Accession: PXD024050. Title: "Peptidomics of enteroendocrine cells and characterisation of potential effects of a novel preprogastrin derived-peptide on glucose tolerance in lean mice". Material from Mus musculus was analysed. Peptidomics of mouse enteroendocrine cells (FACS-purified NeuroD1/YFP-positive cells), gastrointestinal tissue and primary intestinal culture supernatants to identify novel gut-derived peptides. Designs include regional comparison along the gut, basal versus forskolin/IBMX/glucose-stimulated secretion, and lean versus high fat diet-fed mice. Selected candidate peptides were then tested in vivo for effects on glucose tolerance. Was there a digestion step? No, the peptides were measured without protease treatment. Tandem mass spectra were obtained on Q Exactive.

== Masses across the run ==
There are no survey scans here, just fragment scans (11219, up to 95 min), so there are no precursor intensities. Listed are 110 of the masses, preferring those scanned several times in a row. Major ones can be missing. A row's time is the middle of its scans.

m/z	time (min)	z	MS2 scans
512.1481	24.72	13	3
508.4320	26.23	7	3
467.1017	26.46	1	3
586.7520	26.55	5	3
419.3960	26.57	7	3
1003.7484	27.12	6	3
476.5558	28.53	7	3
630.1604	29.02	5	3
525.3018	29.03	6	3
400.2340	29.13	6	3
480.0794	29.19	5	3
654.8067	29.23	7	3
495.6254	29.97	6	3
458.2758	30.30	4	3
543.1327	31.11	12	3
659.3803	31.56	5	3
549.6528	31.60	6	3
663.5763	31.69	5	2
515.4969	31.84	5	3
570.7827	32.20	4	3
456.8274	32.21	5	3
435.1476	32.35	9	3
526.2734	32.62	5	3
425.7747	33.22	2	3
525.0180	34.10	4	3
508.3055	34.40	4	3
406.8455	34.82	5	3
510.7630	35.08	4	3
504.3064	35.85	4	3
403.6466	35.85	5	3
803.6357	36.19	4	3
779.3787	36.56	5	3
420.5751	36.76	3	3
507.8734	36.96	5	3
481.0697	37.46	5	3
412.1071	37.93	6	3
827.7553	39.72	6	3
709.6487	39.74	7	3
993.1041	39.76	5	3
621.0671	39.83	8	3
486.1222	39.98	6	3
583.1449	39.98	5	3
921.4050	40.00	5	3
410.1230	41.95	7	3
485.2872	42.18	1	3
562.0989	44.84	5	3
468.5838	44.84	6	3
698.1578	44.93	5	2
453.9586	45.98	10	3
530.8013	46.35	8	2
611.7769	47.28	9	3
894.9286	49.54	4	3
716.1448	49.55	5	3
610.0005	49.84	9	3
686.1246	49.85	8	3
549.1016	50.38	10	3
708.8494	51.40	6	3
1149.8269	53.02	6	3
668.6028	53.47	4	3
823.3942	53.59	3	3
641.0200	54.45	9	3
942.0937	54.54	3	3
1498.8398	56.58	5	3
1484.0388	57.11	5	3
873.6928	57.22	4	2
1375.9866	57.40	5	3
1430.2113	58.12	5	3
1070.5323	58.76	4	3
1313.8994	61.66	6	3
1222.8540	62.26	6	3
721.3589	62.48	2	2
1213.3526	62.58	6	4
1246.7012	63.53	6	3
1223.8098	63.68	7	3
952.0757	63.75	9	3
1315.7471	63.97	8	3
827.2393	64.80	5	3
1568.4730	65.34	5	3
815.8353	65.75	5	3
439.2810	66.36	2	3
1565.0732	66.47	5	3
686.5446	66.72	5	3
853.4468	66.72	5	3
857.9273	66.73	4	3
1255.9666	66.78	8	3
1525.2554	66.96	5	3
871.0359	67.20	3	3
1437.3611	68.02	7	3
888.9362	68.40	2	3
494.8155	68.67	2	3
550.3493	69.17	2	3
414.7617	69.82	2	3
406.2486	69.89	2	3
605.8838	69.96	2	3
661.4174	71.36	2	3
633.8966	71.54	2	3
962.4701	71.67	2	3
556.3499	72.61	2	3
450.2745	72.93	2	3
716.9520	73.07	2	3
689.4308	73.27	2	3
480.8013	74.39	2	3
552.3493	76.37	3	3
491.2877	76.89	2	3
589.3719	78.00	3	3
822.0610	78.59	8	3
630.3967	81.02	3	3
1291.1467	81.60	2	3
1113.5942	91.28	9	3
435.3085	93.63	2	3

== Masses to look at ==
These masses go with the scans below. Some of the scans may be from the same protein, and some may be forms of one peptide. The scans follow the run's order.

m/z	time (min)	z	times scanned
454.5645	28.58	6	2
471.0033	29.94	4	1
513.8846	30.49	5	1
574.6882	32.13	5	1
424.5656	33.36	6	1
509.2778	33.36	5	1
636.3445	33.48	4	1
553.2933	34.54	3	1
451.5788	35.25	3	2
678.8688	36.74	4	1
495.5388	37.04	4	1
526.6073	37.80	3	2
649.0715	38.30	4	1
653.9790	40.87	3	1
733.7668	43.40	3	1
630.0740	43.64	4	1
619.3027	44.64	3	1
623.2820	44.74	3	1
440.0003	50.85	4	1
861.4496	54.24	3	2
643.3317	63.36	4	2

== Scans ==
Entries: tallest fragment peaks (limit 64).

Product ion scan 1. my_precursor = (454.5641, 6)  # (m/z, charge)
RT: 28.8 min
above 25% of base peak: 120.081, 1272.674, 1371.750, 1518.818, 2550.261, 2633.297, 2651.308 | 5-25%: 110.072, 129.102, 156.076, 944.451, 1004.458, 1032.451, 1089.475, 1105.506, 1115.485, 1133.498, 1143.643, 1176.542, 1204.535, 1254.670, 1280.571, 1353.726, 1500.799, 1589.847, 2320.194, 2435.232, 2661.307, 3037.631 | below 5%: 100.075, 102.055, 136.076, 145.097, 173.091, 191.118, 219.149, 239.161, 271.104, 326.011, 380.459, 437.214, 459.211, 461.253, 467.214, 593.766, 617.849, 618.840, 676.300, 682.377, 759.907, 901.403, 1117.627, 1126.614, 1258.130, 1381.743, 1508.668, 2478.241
Annotation:
mz,ion
102.055,immonium E
110.072,immonium H
120.081,immonium F
145.097,a2
156.076,y1
173.091,b2
271.104,y2
593.766,b11-H2O++
676.300,b12++
759.907,y12++
901.403,b8
1004.458,a9
1032.451,b9
1105.506,a10
1115.485,b10-H2O
1126.614,y9-NH3
1133.498,b10
1143.643,y9
1176.542,a11
1204.535,b11
1254.670,y10-H2O
1272.674,y10
1353.726,y11-H2O
1371.750,y11
1500.799,y12-H2O
1518.818,y12
1589.847,y13
2320.194,y19
2435.232,y20
2550.261,y21
2633.297,y22-H2O
2651.308,y22
Top candidate: ATDDRREGMTAFVEKRKANFKDH
Estimated confidence: 99%
Source protein: Enoyl-CoA hydratase, mitochondrial (Echs1, Q8BH95)

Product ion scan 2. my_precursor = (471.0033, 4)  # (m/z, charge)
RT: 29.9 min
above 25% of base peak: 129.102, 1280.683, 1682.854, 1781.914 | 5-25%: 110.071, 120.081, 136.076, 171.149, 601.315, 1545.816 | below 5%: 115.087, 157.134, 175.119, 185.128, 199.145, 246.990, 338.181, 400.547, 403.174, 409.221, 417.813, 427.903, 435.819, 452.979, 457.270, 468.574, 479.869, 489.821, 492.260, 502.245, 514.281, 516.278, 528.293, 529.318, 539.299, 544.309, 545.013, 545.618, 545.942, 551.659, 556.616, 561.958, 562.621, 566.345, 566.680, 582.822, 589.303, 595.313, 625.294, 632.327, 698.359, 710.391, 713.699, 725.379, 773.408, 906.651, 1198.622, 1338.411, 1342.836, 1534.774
Annotation:
mz,ion
120.081,immonium F
171.149,a2
199.145,b2
403.174,internal MRD
502.245,internal VMRD
528.293,b9++
601.315,b5
632.327,y11-NH3++
698.359,b6
1280.683,y11
1534.774,y13-NH3
1682.854,y14
1781.914,y15
Top candidate: VVMRDPQTKRSRGFGF
Estimated confidence: 90%
Source protein: Heterogeneous nuclear ribonucleoprotein A3 (Hnrnpa3, Q8BG05)

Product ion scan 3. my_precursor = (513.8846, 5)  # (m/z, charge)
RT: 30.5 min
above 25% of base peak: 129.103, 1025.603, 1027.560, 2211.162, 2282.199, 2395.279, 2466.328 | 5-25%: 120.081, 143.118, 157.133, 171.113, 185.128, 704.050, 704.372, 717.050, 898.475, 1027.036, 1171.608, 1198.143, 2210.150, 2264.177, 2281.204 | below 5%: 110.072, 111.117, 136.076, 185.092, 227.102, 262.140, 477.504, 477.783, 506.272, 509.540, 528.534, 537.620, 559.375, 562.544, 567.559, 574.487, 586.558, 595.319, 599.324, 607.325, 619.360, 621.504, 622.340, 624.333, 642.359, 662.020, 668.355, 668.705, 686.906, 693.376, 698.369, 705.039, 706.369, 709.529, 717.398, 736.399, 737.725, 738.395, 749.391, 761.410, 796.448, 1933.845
Annotation:
mz,ion
110.072,immonium H
120.081,immonium F
136.076,immonium Y
143.118,a2
157.133,internal AL-CO
171.113,b2
185.128,internal AL
262.140,y2
599.324,y15+++
622.340,y10++
624.333,b7-H2O
704.050,y18+++
737.725,y19+++
761.410,y20+++
796.448,y13++
898.475,y15++
1027.036,y17++
1198.143,y21++
2211.162,y19
2264.177,y20-H2O
2282.199,y20
2395.279,y21
2466.328,y22
Top candidate: VALATGEKGFGYKNSKFHRVIKD
Estimated confidence: 90%
Source protein: Peptidyl-prolyl cis-trans isomerase B (Ppib, P24369)

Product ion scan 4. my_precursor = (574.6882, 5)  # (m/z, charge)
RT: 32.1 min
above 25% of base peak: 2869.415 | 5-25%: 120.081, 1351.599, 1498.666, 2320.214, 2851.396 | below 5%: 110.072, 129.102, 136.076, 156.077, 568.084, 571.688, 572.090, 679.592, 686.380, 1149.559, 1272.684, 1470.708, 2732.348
Compared with scan 1, the neutral mass is about 147.06 Da heavier. Recurring here: that scan's y1, y10 and y19. Shifted by that mass: that scan's b11 to 1351.599 (b12 here).
Annotation:
mz,ion
110.072,immonium H
120.081,immonium F
156.077,y1
686.380,y11++
1272.684,y10
1351.599,b12
1498.666,b13
2320.214,y19
2869.415,prec
Top candidate: FATDDRREGMTAFVEKRKANFKDH
Estimated confidence: 60%
Source protein: Enoyl-CoA hydratase, mitochondrial (Echs1, Q8BH95), if the peptide is right

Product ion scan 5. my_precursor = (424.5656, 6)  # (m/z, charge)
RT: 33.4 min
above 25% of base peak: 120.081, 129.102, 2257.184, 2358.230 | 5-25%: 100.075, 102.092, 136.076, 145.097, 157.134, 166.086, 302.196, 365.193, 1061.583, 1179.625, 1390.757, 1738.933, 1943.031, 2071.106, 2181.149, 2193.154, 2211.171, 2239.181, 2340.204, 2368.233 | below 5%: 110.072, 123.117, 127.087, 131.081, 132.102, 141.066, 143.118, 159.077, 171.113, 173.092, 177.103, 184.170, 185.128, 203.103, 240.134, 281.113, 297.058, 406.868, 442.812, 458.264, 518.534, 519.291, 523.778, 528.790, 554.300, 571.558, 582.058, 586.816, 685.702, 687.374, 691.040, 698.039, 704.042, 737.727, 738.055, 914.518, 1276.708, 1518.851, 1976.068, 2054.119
Annotation:
mz,ion
110.072,immonium H
120.081,immonium F
131.081,internal TG-CO
136.076,immonium Y
141.066,internal TG-H2O
145.097,internal AT-CO
157.134,a2
159.077,internal TG
166.086,y1
173.092,internal AT
185.128,b2
281.113,y2
687.374,y11-NH3++
691.040,y17+++
914.518,y7
1061.583,y8
1179.625,y20++
1276.708,y10
1390.757,y11
1518.851,y12
1738.933,y14
1943.031,y16
2071.106,y17
2239.181,y19-H2O
2257.184,y19
2340.204,y20-H2O
2358.230,y20
Top candidate: LATGEKGFGYKNSKFHRVIKDF
Estimated confidence: 99%
Source protein: Peptidyl-prolyl cis-trans isomerase B (Ppib, P24369)

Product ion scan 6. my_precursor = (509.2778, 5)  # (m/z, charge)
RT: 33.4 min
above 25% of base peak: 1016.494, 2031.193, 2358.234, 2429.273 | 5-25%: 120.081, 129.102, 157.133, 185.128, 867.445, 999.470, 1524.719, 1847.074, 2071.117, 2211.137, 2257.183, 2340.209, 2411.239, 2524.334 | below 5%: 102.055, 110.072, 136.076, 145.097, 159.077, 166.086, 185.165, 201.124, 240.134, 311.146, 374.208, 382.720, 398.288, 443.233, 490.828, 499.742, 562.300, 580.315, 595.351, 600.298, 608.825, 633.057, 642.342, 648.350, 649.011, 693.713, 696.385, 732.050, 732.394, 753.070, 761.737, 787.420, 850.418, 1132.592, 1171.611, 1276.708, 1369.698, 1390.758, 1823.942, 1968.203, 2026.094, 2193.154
The same neutral mass as scan 5, at another charge and at about the same time. Shared peaks include scan 5's b2, y1, y10, y11, y17, y19 and y20.
Annotation:
mz,ion
102.055,immonium E
110.072,immonium H
120.081,immonium F
136.076,immonium Y
157.133,a2
159.077,internal TG
166.086,y1
185.128,b2
580.315,y14+++
595.351,y9++
648.350,y16+++
732.394,b14-H2O++
753.070,y19+++
1276.708,y10
1390.758,y11
2071.117,y17
2257.183,y19
2340.209,y20-H2O
2358.234,y20
2411.239,y21-H2O
2429.273,y21
Top candidate: LATGEKGFGYKNSKFHRVIKDF
Estimated confidence: 90%
Source protein: Peptidyl-prolyl cis-trans isomerase B (Ppib, P24369)

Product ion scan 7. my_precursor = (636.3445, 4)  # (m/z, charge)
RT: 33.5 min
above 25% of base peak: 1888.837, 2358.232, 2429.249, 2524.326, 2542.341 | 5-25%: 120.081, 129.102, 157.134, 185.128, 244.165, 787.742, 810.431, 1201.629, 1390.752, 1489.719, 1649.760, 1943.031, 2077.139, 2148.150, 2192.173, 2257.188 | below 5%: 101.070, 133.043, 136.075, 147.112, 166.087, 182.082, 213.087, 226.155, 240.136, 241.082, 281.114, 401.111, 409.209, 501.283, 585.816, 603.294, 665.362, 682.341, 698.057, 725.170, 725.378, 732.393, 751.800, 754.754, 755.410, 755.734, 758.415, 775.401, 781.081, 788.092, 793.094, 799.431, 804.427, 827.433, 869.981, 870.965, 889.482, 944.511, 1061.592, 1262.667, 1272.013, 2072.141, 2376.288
Same neutral mass as scan 5, in a different charge state and at about the same time. The peaks in common include that scan's b2, y1, y2, y8, y11, y16, y19 and y20.
Annotation:
mz,ion
120.081,immonium F
136.075,immonium Y
157.134,a2
166.087,y1
185.128,b2
281.114,y2
409.209,y3
732.393,b14-H2O++
754.754,b20+++
793.094,b21+++
804.427,b8
810.431,y21+++
869.981,y14++
1061.592,y8
1390.752,y11
1943.031,y16
2257.188,y19
2358.232,y20
2429.249,y21
Top candidate: LATGEKGFGYKNSKFHRVIKDF
Estimated confidence: 90%
Source protein: Peptidyl-prolyl cis-trans isomerase B (Ppib, P24369)

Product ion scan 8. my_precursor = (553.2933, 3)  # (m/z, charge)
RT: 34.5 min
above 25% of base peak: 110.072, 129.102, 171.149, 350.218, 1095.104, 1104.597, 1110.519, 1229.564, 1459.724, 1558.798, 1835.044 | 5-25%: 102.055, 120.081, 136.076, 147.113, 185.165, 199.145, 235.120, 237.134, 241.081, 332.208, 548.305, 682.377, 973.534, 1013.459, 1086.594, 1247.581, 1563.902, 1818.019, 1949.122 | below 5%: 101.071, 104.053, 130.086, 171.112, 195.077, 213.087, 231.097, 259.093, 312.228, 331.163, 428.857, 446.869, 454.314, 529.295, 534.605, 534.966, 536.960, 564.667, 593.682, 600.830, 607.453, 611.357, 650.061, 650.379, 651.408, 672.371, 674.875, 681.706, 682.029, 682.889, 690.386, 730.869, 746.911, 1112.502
Annotation:
mz,ion
110.072,immonium H
120.081,immonium F
171.149,a2
199.145,b2
235.120,internal HP
237.134,internal VH
312.228,b3
350.218,internal LVH
1013.459,y11
1110.519,y12
1229.564,y13-H2O
1247.581,y13
1459.724,y15
1558.798,y16
Top candidate: VVLVHPGGGSTSRASSF
Estimated confidence: 90%
Source protein: Dolichyl-diphosphooligosaccharide--protein glycosyltransferase subunit 1 (Rpn1, Q91YQ5)

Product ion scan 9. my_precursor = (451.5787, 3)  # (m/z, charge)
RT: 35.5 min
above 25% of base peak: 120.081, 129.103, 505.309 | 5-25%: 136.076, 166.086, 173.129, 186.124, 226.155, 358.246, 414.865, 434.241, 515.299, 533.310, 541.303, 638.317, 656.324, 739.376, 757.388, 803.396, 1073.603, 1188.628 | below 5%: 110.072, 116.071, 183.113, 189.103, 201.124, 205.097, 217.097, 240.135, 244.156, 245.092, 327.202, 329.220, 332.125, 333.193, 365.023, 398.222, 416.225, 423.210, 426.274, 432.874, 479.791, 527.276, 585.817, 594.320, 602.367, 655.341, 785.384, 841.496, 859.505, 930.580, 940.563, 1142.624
Annotation:
mz,ion
120.081,immonium F
166.086,y1
173.129,internal TV-CO
183.113,internal TV-H2O
186.124,internal GK
201.124,internal TV
205.097,b2
226.155,internal PK
327.202,internal PKT
329.220,internal KTV
333.193,b3
426.274,internal KTVP
434.241,b4
479.791,b9++
515.299,b5-H2O
533.310,b5
541.303,internal PKTVD
585.817,b11-NH3++
594.320,b11++
655.341,internal PKTVDN
803.396,y7-NH3
841.496,b8-H2O
859.505,b8
940.563,b9-H2O
1073.603,b10
1188.628,y11-NH3
Top candidate: FGKTVPKTVDNF
Estimated confidence: 99%
Source protein: Peptidyl-prolyl cis-trans isomerase B (Ppib, P24369)

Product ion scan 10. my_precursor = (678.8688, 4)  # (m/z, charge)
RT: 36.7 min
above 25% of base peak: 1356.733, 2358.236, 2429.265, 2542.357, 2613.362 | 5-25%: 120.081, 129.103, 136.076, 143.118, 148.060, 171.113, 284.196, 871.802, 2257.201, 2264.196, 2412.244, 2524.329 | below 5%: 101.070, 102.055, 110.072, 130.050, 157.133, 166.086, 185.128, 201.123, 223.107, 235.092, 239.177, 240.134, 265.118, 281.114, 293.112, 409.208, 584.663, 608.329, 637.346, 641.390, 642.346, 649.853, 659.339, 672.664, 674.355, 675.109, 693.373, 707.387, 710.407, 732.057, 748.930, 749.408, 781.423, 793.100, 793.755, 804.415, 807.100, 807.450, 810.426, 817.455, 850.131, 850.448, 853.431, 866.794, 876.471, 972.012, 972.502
Compared with scan 3, this peptide measures about 147.06 Da heavier. Shared peaks include that scan's b2. Shifted by that mass, divided by the ion's charge: scan 3's y2 to 409.208 (y3 here), y15++ to 972.012 (y16++ here), y19 to 2358.236 (y20 here), y20 to 2429.265 (y21 here), y20+++ to 810.426 (y21+++ here).
Annotation:
mz,ion
102.055,immonium E
110.072,immonium H
120.081,immonium F
136.076,immonium Y
143.118,a2
157.133,internal AL-CO
166.086,y1
171.113,b2
185.128,internal AL
281.114,y2
284.196,b3
409.208,y3
642.346,b7
810.426,y21+++
871.802,y23+++
972.012,y16++
1356.733,prec++
2257.201,y19
2358.236,y20
2412.244,y21-NH3
2429.265,y21
2524.329,y22-H2O
2542.357,y22
Top candidate: VALATGEKGFGYKNSKFHRVIKDF
Estimated confidence: 90%
Source protein: Peptidyl-prolyl cis-trans isomerase B (Ppib, P24369)

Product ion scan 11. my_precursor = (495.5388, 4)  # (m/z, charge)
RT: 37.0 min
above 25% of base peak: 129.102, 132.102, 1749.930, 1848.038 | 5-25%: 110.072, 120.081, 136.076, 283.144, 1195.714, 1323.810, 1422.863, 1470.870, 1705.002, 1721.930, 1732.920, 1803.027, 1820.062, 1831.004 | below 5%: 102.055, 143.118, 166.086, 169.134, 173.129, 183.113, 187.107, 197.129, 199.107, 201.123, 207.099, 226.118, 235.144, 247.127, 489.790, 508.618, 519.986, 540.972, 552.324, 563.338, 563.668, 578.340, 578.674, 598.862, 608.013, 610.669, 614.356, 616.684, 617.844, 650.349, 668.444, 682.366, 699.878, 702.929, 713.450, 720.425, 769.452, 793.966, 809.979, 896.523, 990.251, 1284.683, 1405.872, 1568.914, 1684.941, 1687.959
Annotation:
mz,ion
120.081,immonium F
132.102,y1
136.076,immonium Y
173.129,internal VT-CO
183.113,internal VT-H2O
201.123,internal VT
247.127,y2
489.790,b9-NH3++
578.340,b15+++
614.356,b5
616.684,b16+++
702.929,b13-H2O++
896.523,b8
1195.714,b11
1323.810,b12
1405.872,b13-NH3
1422.863,b13
1568.914,b14-NH3
1831.004,b16-NH3
1848.038,b16
Top candidate: NDKKKGPKVTVKVYFDL
Estimated confidence: 90%
Source protein: Peptidyl-prolyl cis-trans isomerase B (Ppib, P24369)

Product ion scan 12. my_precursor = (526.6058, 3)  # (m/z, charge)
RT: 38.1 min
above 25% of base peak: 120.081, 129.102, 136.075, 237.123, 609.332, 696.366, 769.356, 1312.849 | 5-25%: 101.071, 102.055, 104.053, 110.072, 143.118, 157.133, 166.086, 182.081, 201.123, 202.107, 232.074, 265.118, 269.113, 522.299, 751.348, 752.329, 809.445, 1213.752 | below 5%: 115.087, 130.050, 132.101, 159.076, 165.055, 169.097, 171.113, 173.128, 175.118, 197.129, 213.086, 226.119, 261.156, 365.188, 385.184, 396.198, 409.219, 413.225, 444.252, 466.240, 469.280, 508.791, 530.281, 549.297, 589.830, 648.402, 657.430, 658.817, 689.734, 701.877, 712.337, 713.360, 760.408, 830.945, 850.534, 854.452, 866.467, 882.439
Annotation:
mz,ion
101.071,a1
120.081,immonium F
143.118,internal GI-CO
166.086,y1
171.113,internal GI
173.128,internal IS-CO
201.123,internal IS
213.086,internal PD
226.119,internal QP
385.184,b7++
396.198,b3-NH3
409.219,y3
413.225,b3
444.252,internal SSIR
522.299,y4
609.332,y5
696.366,y6
712.337,b6
751.348,b7-H2O
752.329,b7-NH3
769.356,b7
809.445,y7
866.467,y8
882.439,b8
Top candidate: QRQPDSGISSIRSF
Estimated confidence: 99%
Source protein: Dolichyl-diphosphooligosaccharide--protein glycosyltransferase subunit 1 (Rpn1, Q91YQ5)

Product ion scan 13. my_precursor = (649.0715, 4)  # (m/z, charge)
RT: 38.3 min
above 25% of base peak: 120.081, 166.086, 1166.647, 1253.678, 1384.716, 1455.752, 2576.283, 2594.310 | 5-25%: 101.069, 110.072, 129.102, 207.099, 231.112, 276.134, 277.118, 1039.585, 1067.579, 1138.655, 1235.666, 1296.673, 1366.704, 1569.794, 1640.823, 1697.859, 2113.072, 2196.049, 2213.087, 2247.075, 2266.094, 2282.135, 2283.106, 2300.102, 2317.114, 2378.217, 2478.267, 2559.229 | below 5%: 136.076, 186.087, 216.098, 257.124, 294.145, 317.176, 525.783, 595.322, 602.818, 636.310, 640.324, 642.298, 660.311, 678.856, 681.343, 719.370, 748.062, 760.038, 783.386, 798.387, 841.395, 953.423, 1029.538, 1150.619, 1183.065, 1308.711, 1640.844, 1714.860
Annotation:
mz,ion
101.069,immonium Q
110.072,immonium H
120.081,immonium F
136.076,immonium Y
166.086,y1
186.087,internal AN
216.098,internal TN
257.124,internal ANA
276.134,y2-H2O
277.118,y2-NH3
294.145,y2
525.783,b9-NH3++
681.343,b19+++
719.370,b20+++
953.423,y9
1039.585,a9
1067.579,b9
1138.655,a10
1166.647,b10
1235.666,b11-H2O
1253.678,b11
1366.704,b12-H2O
1384.716,b12
1455.752,b13
1569.794,b14
1640.844,b15
1697.859,b16
2196.049,b21-NH3
2213.087,b21
2282.135,b22-H2O
2283.106,b22-NH3
2300.102,b22
Top candidate: KLKHYGPGWVSMANAGKDTNGSQF
Estimated confidence: 99%
Source protein: Peptidyl-prolyl cis-trans isomerase B (Ppib, P24369)

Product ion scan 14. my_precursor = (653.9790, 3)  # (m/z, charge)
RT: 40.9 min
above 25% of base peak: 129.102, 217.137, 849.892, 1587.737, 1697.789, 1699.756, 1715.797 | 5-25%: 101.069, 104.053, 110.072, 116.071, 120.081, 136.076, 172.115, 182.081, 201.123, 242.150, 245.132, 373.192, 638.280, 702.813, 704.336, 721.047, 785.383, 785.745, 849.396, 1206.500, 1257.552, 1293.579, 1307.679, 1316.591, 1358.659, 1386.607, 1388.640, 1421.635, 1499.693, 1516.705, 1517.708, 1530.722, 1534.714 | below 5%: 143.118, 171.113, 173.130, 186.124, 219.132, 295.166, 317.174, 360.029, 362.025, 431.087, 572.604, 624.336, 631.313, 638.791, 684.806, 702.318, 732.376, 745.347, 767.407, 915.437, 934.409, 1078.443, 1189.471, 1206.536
Annotation:
mz,ion
104.053,immonium M
120.081,immonium F
136.076,immonium Y
173.130,internal SI-CO
182.081,y1
186.124,internal GK
201.123,internal SI
217.137,a2
242.150,internal IQ
245.132,b2
295.166,y2
373.192,b3
572.604,y17+++
624.336,y6
849.396,y17-H2O++
849.892,y17-NH3++
1358.659,y13
1530.722,y15
1587.737,y16
1697.789,y17-H2O
1715.797,y17
Top candidate: MIQGGDFTRGDGTGGKSIY
Estimated confidence: 90%
Source protein: Peptidyl-prolyl cis-trans isomerase B (Ppib, P24369)

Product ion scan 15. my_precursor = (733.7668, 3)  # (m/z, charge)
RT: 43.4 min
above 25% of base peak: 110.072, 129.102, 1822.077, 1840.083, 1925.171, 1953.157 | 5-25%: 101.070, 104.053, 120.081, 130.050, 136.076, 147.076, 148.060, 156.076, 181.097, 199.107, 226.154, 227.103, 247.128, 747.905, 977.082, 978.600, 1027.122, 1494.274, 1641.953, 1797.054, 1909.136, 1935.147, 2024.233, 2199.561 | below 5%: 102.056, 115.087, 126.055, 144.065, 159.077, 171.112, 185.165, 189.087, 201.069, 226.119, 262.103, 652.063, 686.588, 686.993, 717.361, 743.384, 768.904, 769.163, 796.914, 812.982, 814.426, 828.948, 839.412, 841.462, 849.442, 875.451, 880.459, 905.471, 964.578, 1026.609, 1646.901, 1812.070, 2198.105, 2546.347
Annotation:
mz,ion
101.070,immonium Q
102.056,immonium E
120.081,immonium F
130.050,y1-H2O
148.060,y1
185.165,a2
247.128,y2
977.082,b17++
1026.609,b18++
1812.070,a16
1822.077,b16-H2O
1840.083,b16
1925.171,a17
1935.147,b17-H2O
1953.157,b17
Top candidate: LVFLVLILKGVQC[Carbamidomethyl]EVQLVE
Estimated confidence: 60%
Source protein: Immunoglobulin heavy variable 5-17 (Ighv5-17, A0A075B5R1), if the peptide is right

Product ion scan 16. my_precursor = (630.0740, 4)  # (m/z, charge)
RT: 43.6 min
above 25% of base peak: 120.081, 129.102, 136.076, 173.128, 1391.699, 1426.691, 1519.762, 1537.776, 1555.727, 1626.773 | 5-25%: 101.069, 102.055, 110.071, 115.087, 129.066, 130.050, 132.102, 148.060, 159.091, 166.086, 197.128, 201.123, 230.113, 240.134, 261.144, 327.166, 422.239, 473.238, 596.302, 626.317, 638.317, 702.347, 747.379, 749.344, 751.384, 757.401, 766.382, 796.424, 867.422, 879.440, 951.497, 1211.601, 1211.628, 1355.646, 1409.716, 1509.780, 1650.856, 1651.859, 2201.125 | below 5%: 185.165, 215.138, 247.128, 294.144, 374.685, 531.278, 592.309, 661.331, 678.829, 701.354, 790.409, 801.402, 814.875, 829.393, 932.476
Annotation:
mz,ion
101.069,immonium Q
102.055,immonium E
110.071,immonium H
120.081,immonium F
136.076,immonium Y
166.086,y1
173.128,a2
197.128,internal IT-H2O
201.123,b2
215.138,internal IT
230.113,internal TQ
294.144,y2
327.166,internal PTQ
374.685,y6-H2O++
422.239,y3
473.238,internal QSEK
596.302,y10-H2O++
638.317,y5
701.354,b6
749.344,y6-NH3
766.382,y6
796.424,b7-H2O
867.422,y7
951.497,b8
1211.628,b10
1391.699,b12-H2O
1409.716,b12
1509.780,a13
1519.762,b13-H2O
1537.776,b13
1650.856,b14
1651.859,b14 isotope
Top candidate: TVYTHVLHPYPTQITQSEKQF
Estimated confidence: 99%
Source protein: Dolichyl-diphosphooligosaccharide--protein glycosyltransferase subunit 1 (Rpn1, Q91YQ5)

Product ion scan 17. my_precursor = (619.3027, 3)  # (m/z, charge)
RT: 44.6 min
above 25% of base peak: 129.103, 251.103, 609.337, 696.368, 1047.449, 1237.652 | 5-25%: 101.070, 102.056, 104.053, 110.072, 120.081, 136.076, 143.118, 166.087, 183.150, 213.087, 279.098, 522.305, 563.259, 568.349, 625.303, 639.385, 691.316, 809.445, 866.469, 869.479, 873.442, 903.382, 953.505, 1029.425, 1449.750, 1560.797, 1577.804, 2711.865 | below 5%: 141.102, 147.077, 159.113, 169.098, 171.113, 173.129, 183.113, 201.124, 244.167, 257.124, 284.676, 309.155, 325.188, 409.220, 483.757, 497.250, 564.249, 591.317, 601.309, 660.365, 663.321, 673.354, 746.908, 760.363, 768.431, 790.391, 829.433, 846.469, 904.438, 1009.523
Compared with scan 12, this peptide measures about 278.09 Da heavier. Shared peaks include that scan's y1, y3, y4, y5, y6, y7 and y8. Shifted by that mass: scan 12's b3 to 691.316 (b5 here), b7 to 1047.449 (b9 here).
Annotation:
mz,ion
101.070,immonium Q
120.081,immonium F
136.076,immonium Y
143.118,internal GI-CO
166.087,y1
171.113,internal GI
173.129,internal IS-CO
183.113,internal IS-H2O
201.124,internal IS
213.087,internal PD
251.103,a2
279.098,b2
409.220,y3
497.250,internal RQPD
522.305,y4
563.259,b4
609.337,y5
663.321,a5
691.316,b5
696.368,y6
809.445,y7
866.469,y8
953.505,y9
1047.449,b9
1449.750,y13
1577.804,y14
Top candidate: DYQRQPDSGISSIRSF
Estimated confidence: 99%
Source protein: Dolichyl-diphosphooligosaccharide--protein glycosyltransferase subunit 1 (Rpn1, Q91YQ5)

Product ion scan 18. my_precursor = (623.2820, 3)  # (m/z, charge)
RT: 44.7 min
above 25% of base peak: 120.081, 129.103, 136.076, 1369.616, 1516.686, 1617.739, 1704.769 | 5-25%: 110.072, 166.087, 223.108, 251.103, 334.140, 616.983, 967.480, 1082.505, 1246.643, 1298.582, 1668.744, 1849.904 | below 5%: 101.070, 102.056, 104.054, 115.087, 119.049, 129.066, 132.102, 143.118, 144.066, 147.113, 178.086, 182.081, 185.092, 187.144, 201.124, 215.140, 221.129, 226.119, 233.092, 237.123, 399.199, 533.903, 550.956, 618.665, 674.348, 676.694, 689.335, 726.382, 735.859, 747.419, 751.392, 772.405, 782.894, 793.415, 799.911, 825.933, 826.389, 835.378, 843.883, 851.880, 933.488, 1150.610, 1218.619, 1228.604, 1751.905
Annotation:
mz,ion
102.056,immonium E
104.054,immonium M
120.081,immonium F
136.076,immonium Y
166.087,y1
223.108,a2
233.092,b2-H2O
237.123,y2
251.103,b2
334.140,b3-H2O
843.883,y15-H2O++
851.880,b15++
967.480,y8
1082.505,y9
1298.582,y11
1369.616,y12
1516.686,y13
1617.739,y14
1704.769,y15
Top candidate: YSTFATDDRREGMTAF
Estimated confidence: 99%
Source protein: Enoyl-CoA hydratase, mitochondrial (Echs1, Q8BH95)

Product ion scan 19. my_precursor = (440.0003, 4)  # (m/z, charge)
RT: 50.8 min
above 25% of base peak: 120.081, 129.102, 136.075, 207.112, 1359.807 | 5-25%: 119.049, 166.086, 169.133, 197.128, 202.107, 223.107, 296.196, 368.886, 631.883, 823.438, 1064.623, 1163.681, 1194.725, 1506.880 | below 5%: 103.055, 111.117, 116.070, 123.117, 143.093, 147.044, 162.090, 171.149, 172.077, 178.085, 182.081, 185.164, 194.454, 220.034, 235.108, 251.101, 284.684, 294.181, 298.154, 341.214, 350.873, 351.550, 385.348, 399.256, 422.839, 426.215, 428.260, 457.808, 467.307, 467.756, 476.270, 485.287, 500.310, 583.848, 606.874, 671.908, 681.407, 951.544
Annotation:
mz,ion
120.081,immonium F
136.075,immonium Y
166.086,y1
169.133,internal PV-CO
197.128,internal PV
207.112,internal SF-CO
223.107,a2
235.108,internal SF
251.101,b2
294.181,y2
296.196,internal PVV
467.756,y7-NH3++
476.270,y7++
631.883,y10++
823.438,y6
951.544,y7
1064.623,y8
1163.681,y9
1359.807,y11
1506.880,y12
Top candidate: YSFPVVIKNKTWKF
Estimated confidence: 99%
Source protein: Malate dehydrogenase, cytoplasmic (Mdh1, P14152)

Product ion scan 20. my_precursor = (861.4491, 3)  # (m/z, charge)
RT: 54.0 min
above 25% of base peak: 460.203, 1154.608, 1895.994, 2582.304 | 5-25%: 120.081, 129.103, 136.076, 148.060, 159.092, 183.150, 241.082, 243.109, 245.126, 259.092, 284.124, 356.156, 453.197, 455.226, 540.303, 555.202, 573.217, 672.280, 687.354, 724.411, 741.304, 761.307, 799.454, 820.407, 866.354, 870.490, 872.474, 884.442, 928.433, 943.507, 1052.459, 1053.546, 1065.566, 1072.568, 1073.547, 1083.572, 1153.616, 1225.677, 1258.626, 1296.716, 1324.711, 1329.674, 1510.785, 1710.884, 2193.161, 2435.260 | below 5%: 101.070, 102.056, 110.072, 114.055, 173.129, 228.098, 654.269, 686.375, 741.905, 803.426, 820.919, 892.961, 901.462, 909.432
Annotation:
mz,ion
101.070,immonium Q
102.056,immonium E
114.055,b1
148.060,y1
159.092,immonium W
228.098,b2
243.109,internal NQ
259.092,y2-H2O
356.156,b3
455.226,b4
540.303,internal PLSIE
687.354,y6
724.411,b6
820.407,b14++
872.474,y8
884.442,b7
943.507,y9
1065.566,b9-H2O
1072.568,y10
1083.572,b9
1153.616,b21++
1154.608,b10
1258.626,y11
1296.716,a12
1324.711,b12
1329.674,y12
1510.785,b13
1710.884,b15
1895.994,b17
2193.161,b20
2435.260,b22
Top candidate: [Acetyl]-ANQVIRC[Carbamidomethyl]KAAVAWEAGKPLSIEE
Estimated confidence: 99%
Source protein: Alcohol dehydrogenase class-3 (Adh5, P28474)

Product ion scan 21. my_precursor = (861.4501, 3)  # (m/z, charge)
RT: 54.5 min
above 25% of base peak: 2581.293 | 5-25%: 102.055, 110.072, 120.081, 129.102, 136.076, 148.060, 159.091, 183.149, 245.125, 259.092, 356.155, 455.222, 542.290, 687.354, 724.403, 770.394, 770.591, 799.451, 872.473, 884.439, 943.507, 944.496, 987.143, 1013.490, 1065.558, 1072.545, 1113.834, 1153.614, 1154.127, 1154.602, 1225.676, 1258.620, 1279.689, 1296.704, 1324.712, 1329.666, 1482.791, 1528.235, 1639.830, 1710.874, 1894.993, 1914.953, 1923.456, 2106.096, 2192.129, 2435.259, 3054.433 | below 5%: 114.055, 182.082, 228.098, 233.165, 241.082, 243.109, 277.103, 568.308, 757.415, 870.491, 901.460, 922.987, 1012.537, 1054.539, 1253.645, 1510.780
The same precursor as scan 20. The peaks in common include scan 20's b22, y1, y6, y8, y9, y10, y11 and y12.
Annotation:
mz,ion
102.055,immonium E
114.055,b1
148.060,y1
159.091,immonium W
228.098,b2
243.109,internal NQ
259.092,y2-H2O
277.103,y2
356.155,b3
455.222,b4
542.290,b9++
568.308,b5
687.354,y6
724.403,b6
872.473,y8
884.439,b7
943.507,y9
1012.537,b8
1054.539,y10-H2O
1065.558,b9-H2O
1072.545,y10
1153.614,b21++
1154.602,b10
1258.620,y11
1324.712,b12
1329.666,y12
1482.791,a13
1510.780,b13
1639.830,b14
1710.874,b15
2106.096,b19
2435.259,b22
Top candidate: [Acetyl]-ANQVIRC[Carbamidomethyl]KAAVAWEAGKPLSIEE
Estimated confidence: 99%
Source protein: Alcohol dehydrogenase class-3 (Adh5, P28474)

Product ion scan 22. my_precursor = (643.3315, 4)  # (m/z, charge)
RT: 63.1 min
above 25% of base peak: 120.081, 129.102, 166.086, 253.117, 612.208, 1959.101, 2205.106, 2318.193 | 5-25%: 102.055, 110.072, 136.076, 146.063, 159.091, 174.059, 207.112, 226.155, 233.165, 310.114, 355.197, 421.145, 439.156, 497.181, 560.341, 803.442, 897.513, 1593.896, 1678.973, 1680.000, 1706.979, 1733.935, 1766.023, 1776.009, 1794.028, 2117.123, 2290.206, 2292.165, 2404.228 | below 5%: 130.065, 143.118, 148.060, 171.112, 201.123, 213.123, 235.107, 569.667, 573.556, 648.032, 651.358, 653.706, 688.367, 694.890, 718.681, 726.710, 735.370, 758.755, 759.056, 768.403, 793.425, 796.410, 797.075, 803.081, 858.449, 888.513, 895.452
Annotation:
mz,ion
102.055,immonium E
110.072,immonium H
120.081,immonium F
143.118,internal IG-CO
146.063,a1
166.086,y1
171.112,internal IG
174.059,b1
201.123,internal LS
226.155,internal PK
235.107,y2-H2O
253.117,y2
310.114,internal GHD
355.197,internal PKE
439.156,internal EGHD
497.181,b4
560.341,y10-H2O++
612.208,b5
653.706,y17+++
1959.101,y17
2205.106,b19
2290.206,a20
2318.193,b20
Top candidate: [Acetyl]-MEGHDPKEPEQLRKLFIGGLSF
Estimated confidence: 90%
Source protein: a variant or close relative of Heterogeneous nuclear ribonucleoprotein A3 (Hnrnpa3, Q8BG05)

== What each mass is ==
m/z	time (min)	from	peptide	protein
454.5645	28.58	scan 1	ATDDRREGMTAFVEKRKANFKDH	Echs1
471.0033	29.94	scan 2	VVMRDPQTKRSRGFGF	Hnrnpa3
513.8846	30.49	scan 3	VALATGEKGFGYKNSKFHRVIKD	Ppib
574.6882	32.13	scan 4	FATDDRREGMTAFVEKRKANFKDH (uncertain)	Echs1, if the peptide is right
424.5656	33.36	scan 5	LATGEKGFGYKNSKFHRVIKDF	Ppib
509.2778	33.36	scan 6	LATGEKGFGYKNSKFHRVIKDF	Ppib
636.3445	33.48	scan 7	LATGEKGFGYKNSKFHRVIKDF	Ppib
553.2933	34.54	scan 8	VVLVHPGGGSTSRASSF	Rpn1
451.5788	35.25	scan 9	FGKTVPKTVDNF	Ppib
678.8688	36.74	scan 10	VALATGEKGFGYKNSKFHRVIKDF	Ppib
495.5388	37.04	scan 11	NDKKKGPKVTVKVYFDL	Ppib
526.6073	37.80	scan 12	QRQPDSGISSIRSF	Rpn1
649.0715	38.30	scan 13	KLKHYGPGWVSMANAGKDTNGSQF	Ppib
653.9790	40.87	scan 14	MIQGGDFTRGDGTGGKSIY	Ppib
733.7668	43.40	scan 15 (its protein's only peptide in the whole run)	LVFLVLILKGVQC[Carbamidomethyl]EVQLVE (uncertain)	Ighv5-17, if the peptide is right (rests on one peptide)
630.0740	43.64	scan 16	TVYTHVLHPYPTQITQSEKQF	Rpn1
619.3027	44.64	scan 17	DYQRQPDSGISSIRSF	Rpn1
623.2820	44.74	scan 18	YSTFATDDRREGMTAF	Echs1
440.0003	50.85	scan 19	YSFPVVIKNKTWKF	Mdh1
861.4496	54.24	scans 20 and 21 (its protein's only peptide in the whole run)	[Acetyl]-ANQVIRC[Carbamidomethyl]KAAVAWEAGKPLSIEE	Adh5 (rests on one peptide)
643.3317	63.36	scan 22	[Acetyl]-MEGHDPKEPEQLRKLFIGGLSF	a variant or close relative of Hnrnpa3

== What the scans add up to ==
- Scans 1 and 18: 2 peptides of Enoyl-CoA hydratase, mitochondrial (Echs1, Q8BH95). These scans cover residues 264-290 of its 290 residues. Scan 4 may belong here too.
- Scans 2 and 22: 2 peptides of Heterogeneous nuclear ribonucleoprotein A3 (Hnrnpa3, Q8BG05) or of its close relatives.
- Scans 3, 5, 6, 7, 9, 10, 11, 13 and 14: 7 peptides of Peptidyl-prolyl cis-trans isomerase B (Ppib, P24369). These scans cover residues 34-50, 65-119 and 129-152 of its 216 residues.
- Scans 8, 12, 16 and 17: 4 peptides of Dolichyl-diphosphooligosaccharide--protein glycosyltransferase subunit 1 (Rpn1, Q91YQ5). These scans cover residues 54-70, 134-154 and 266-281 of its 608 residues.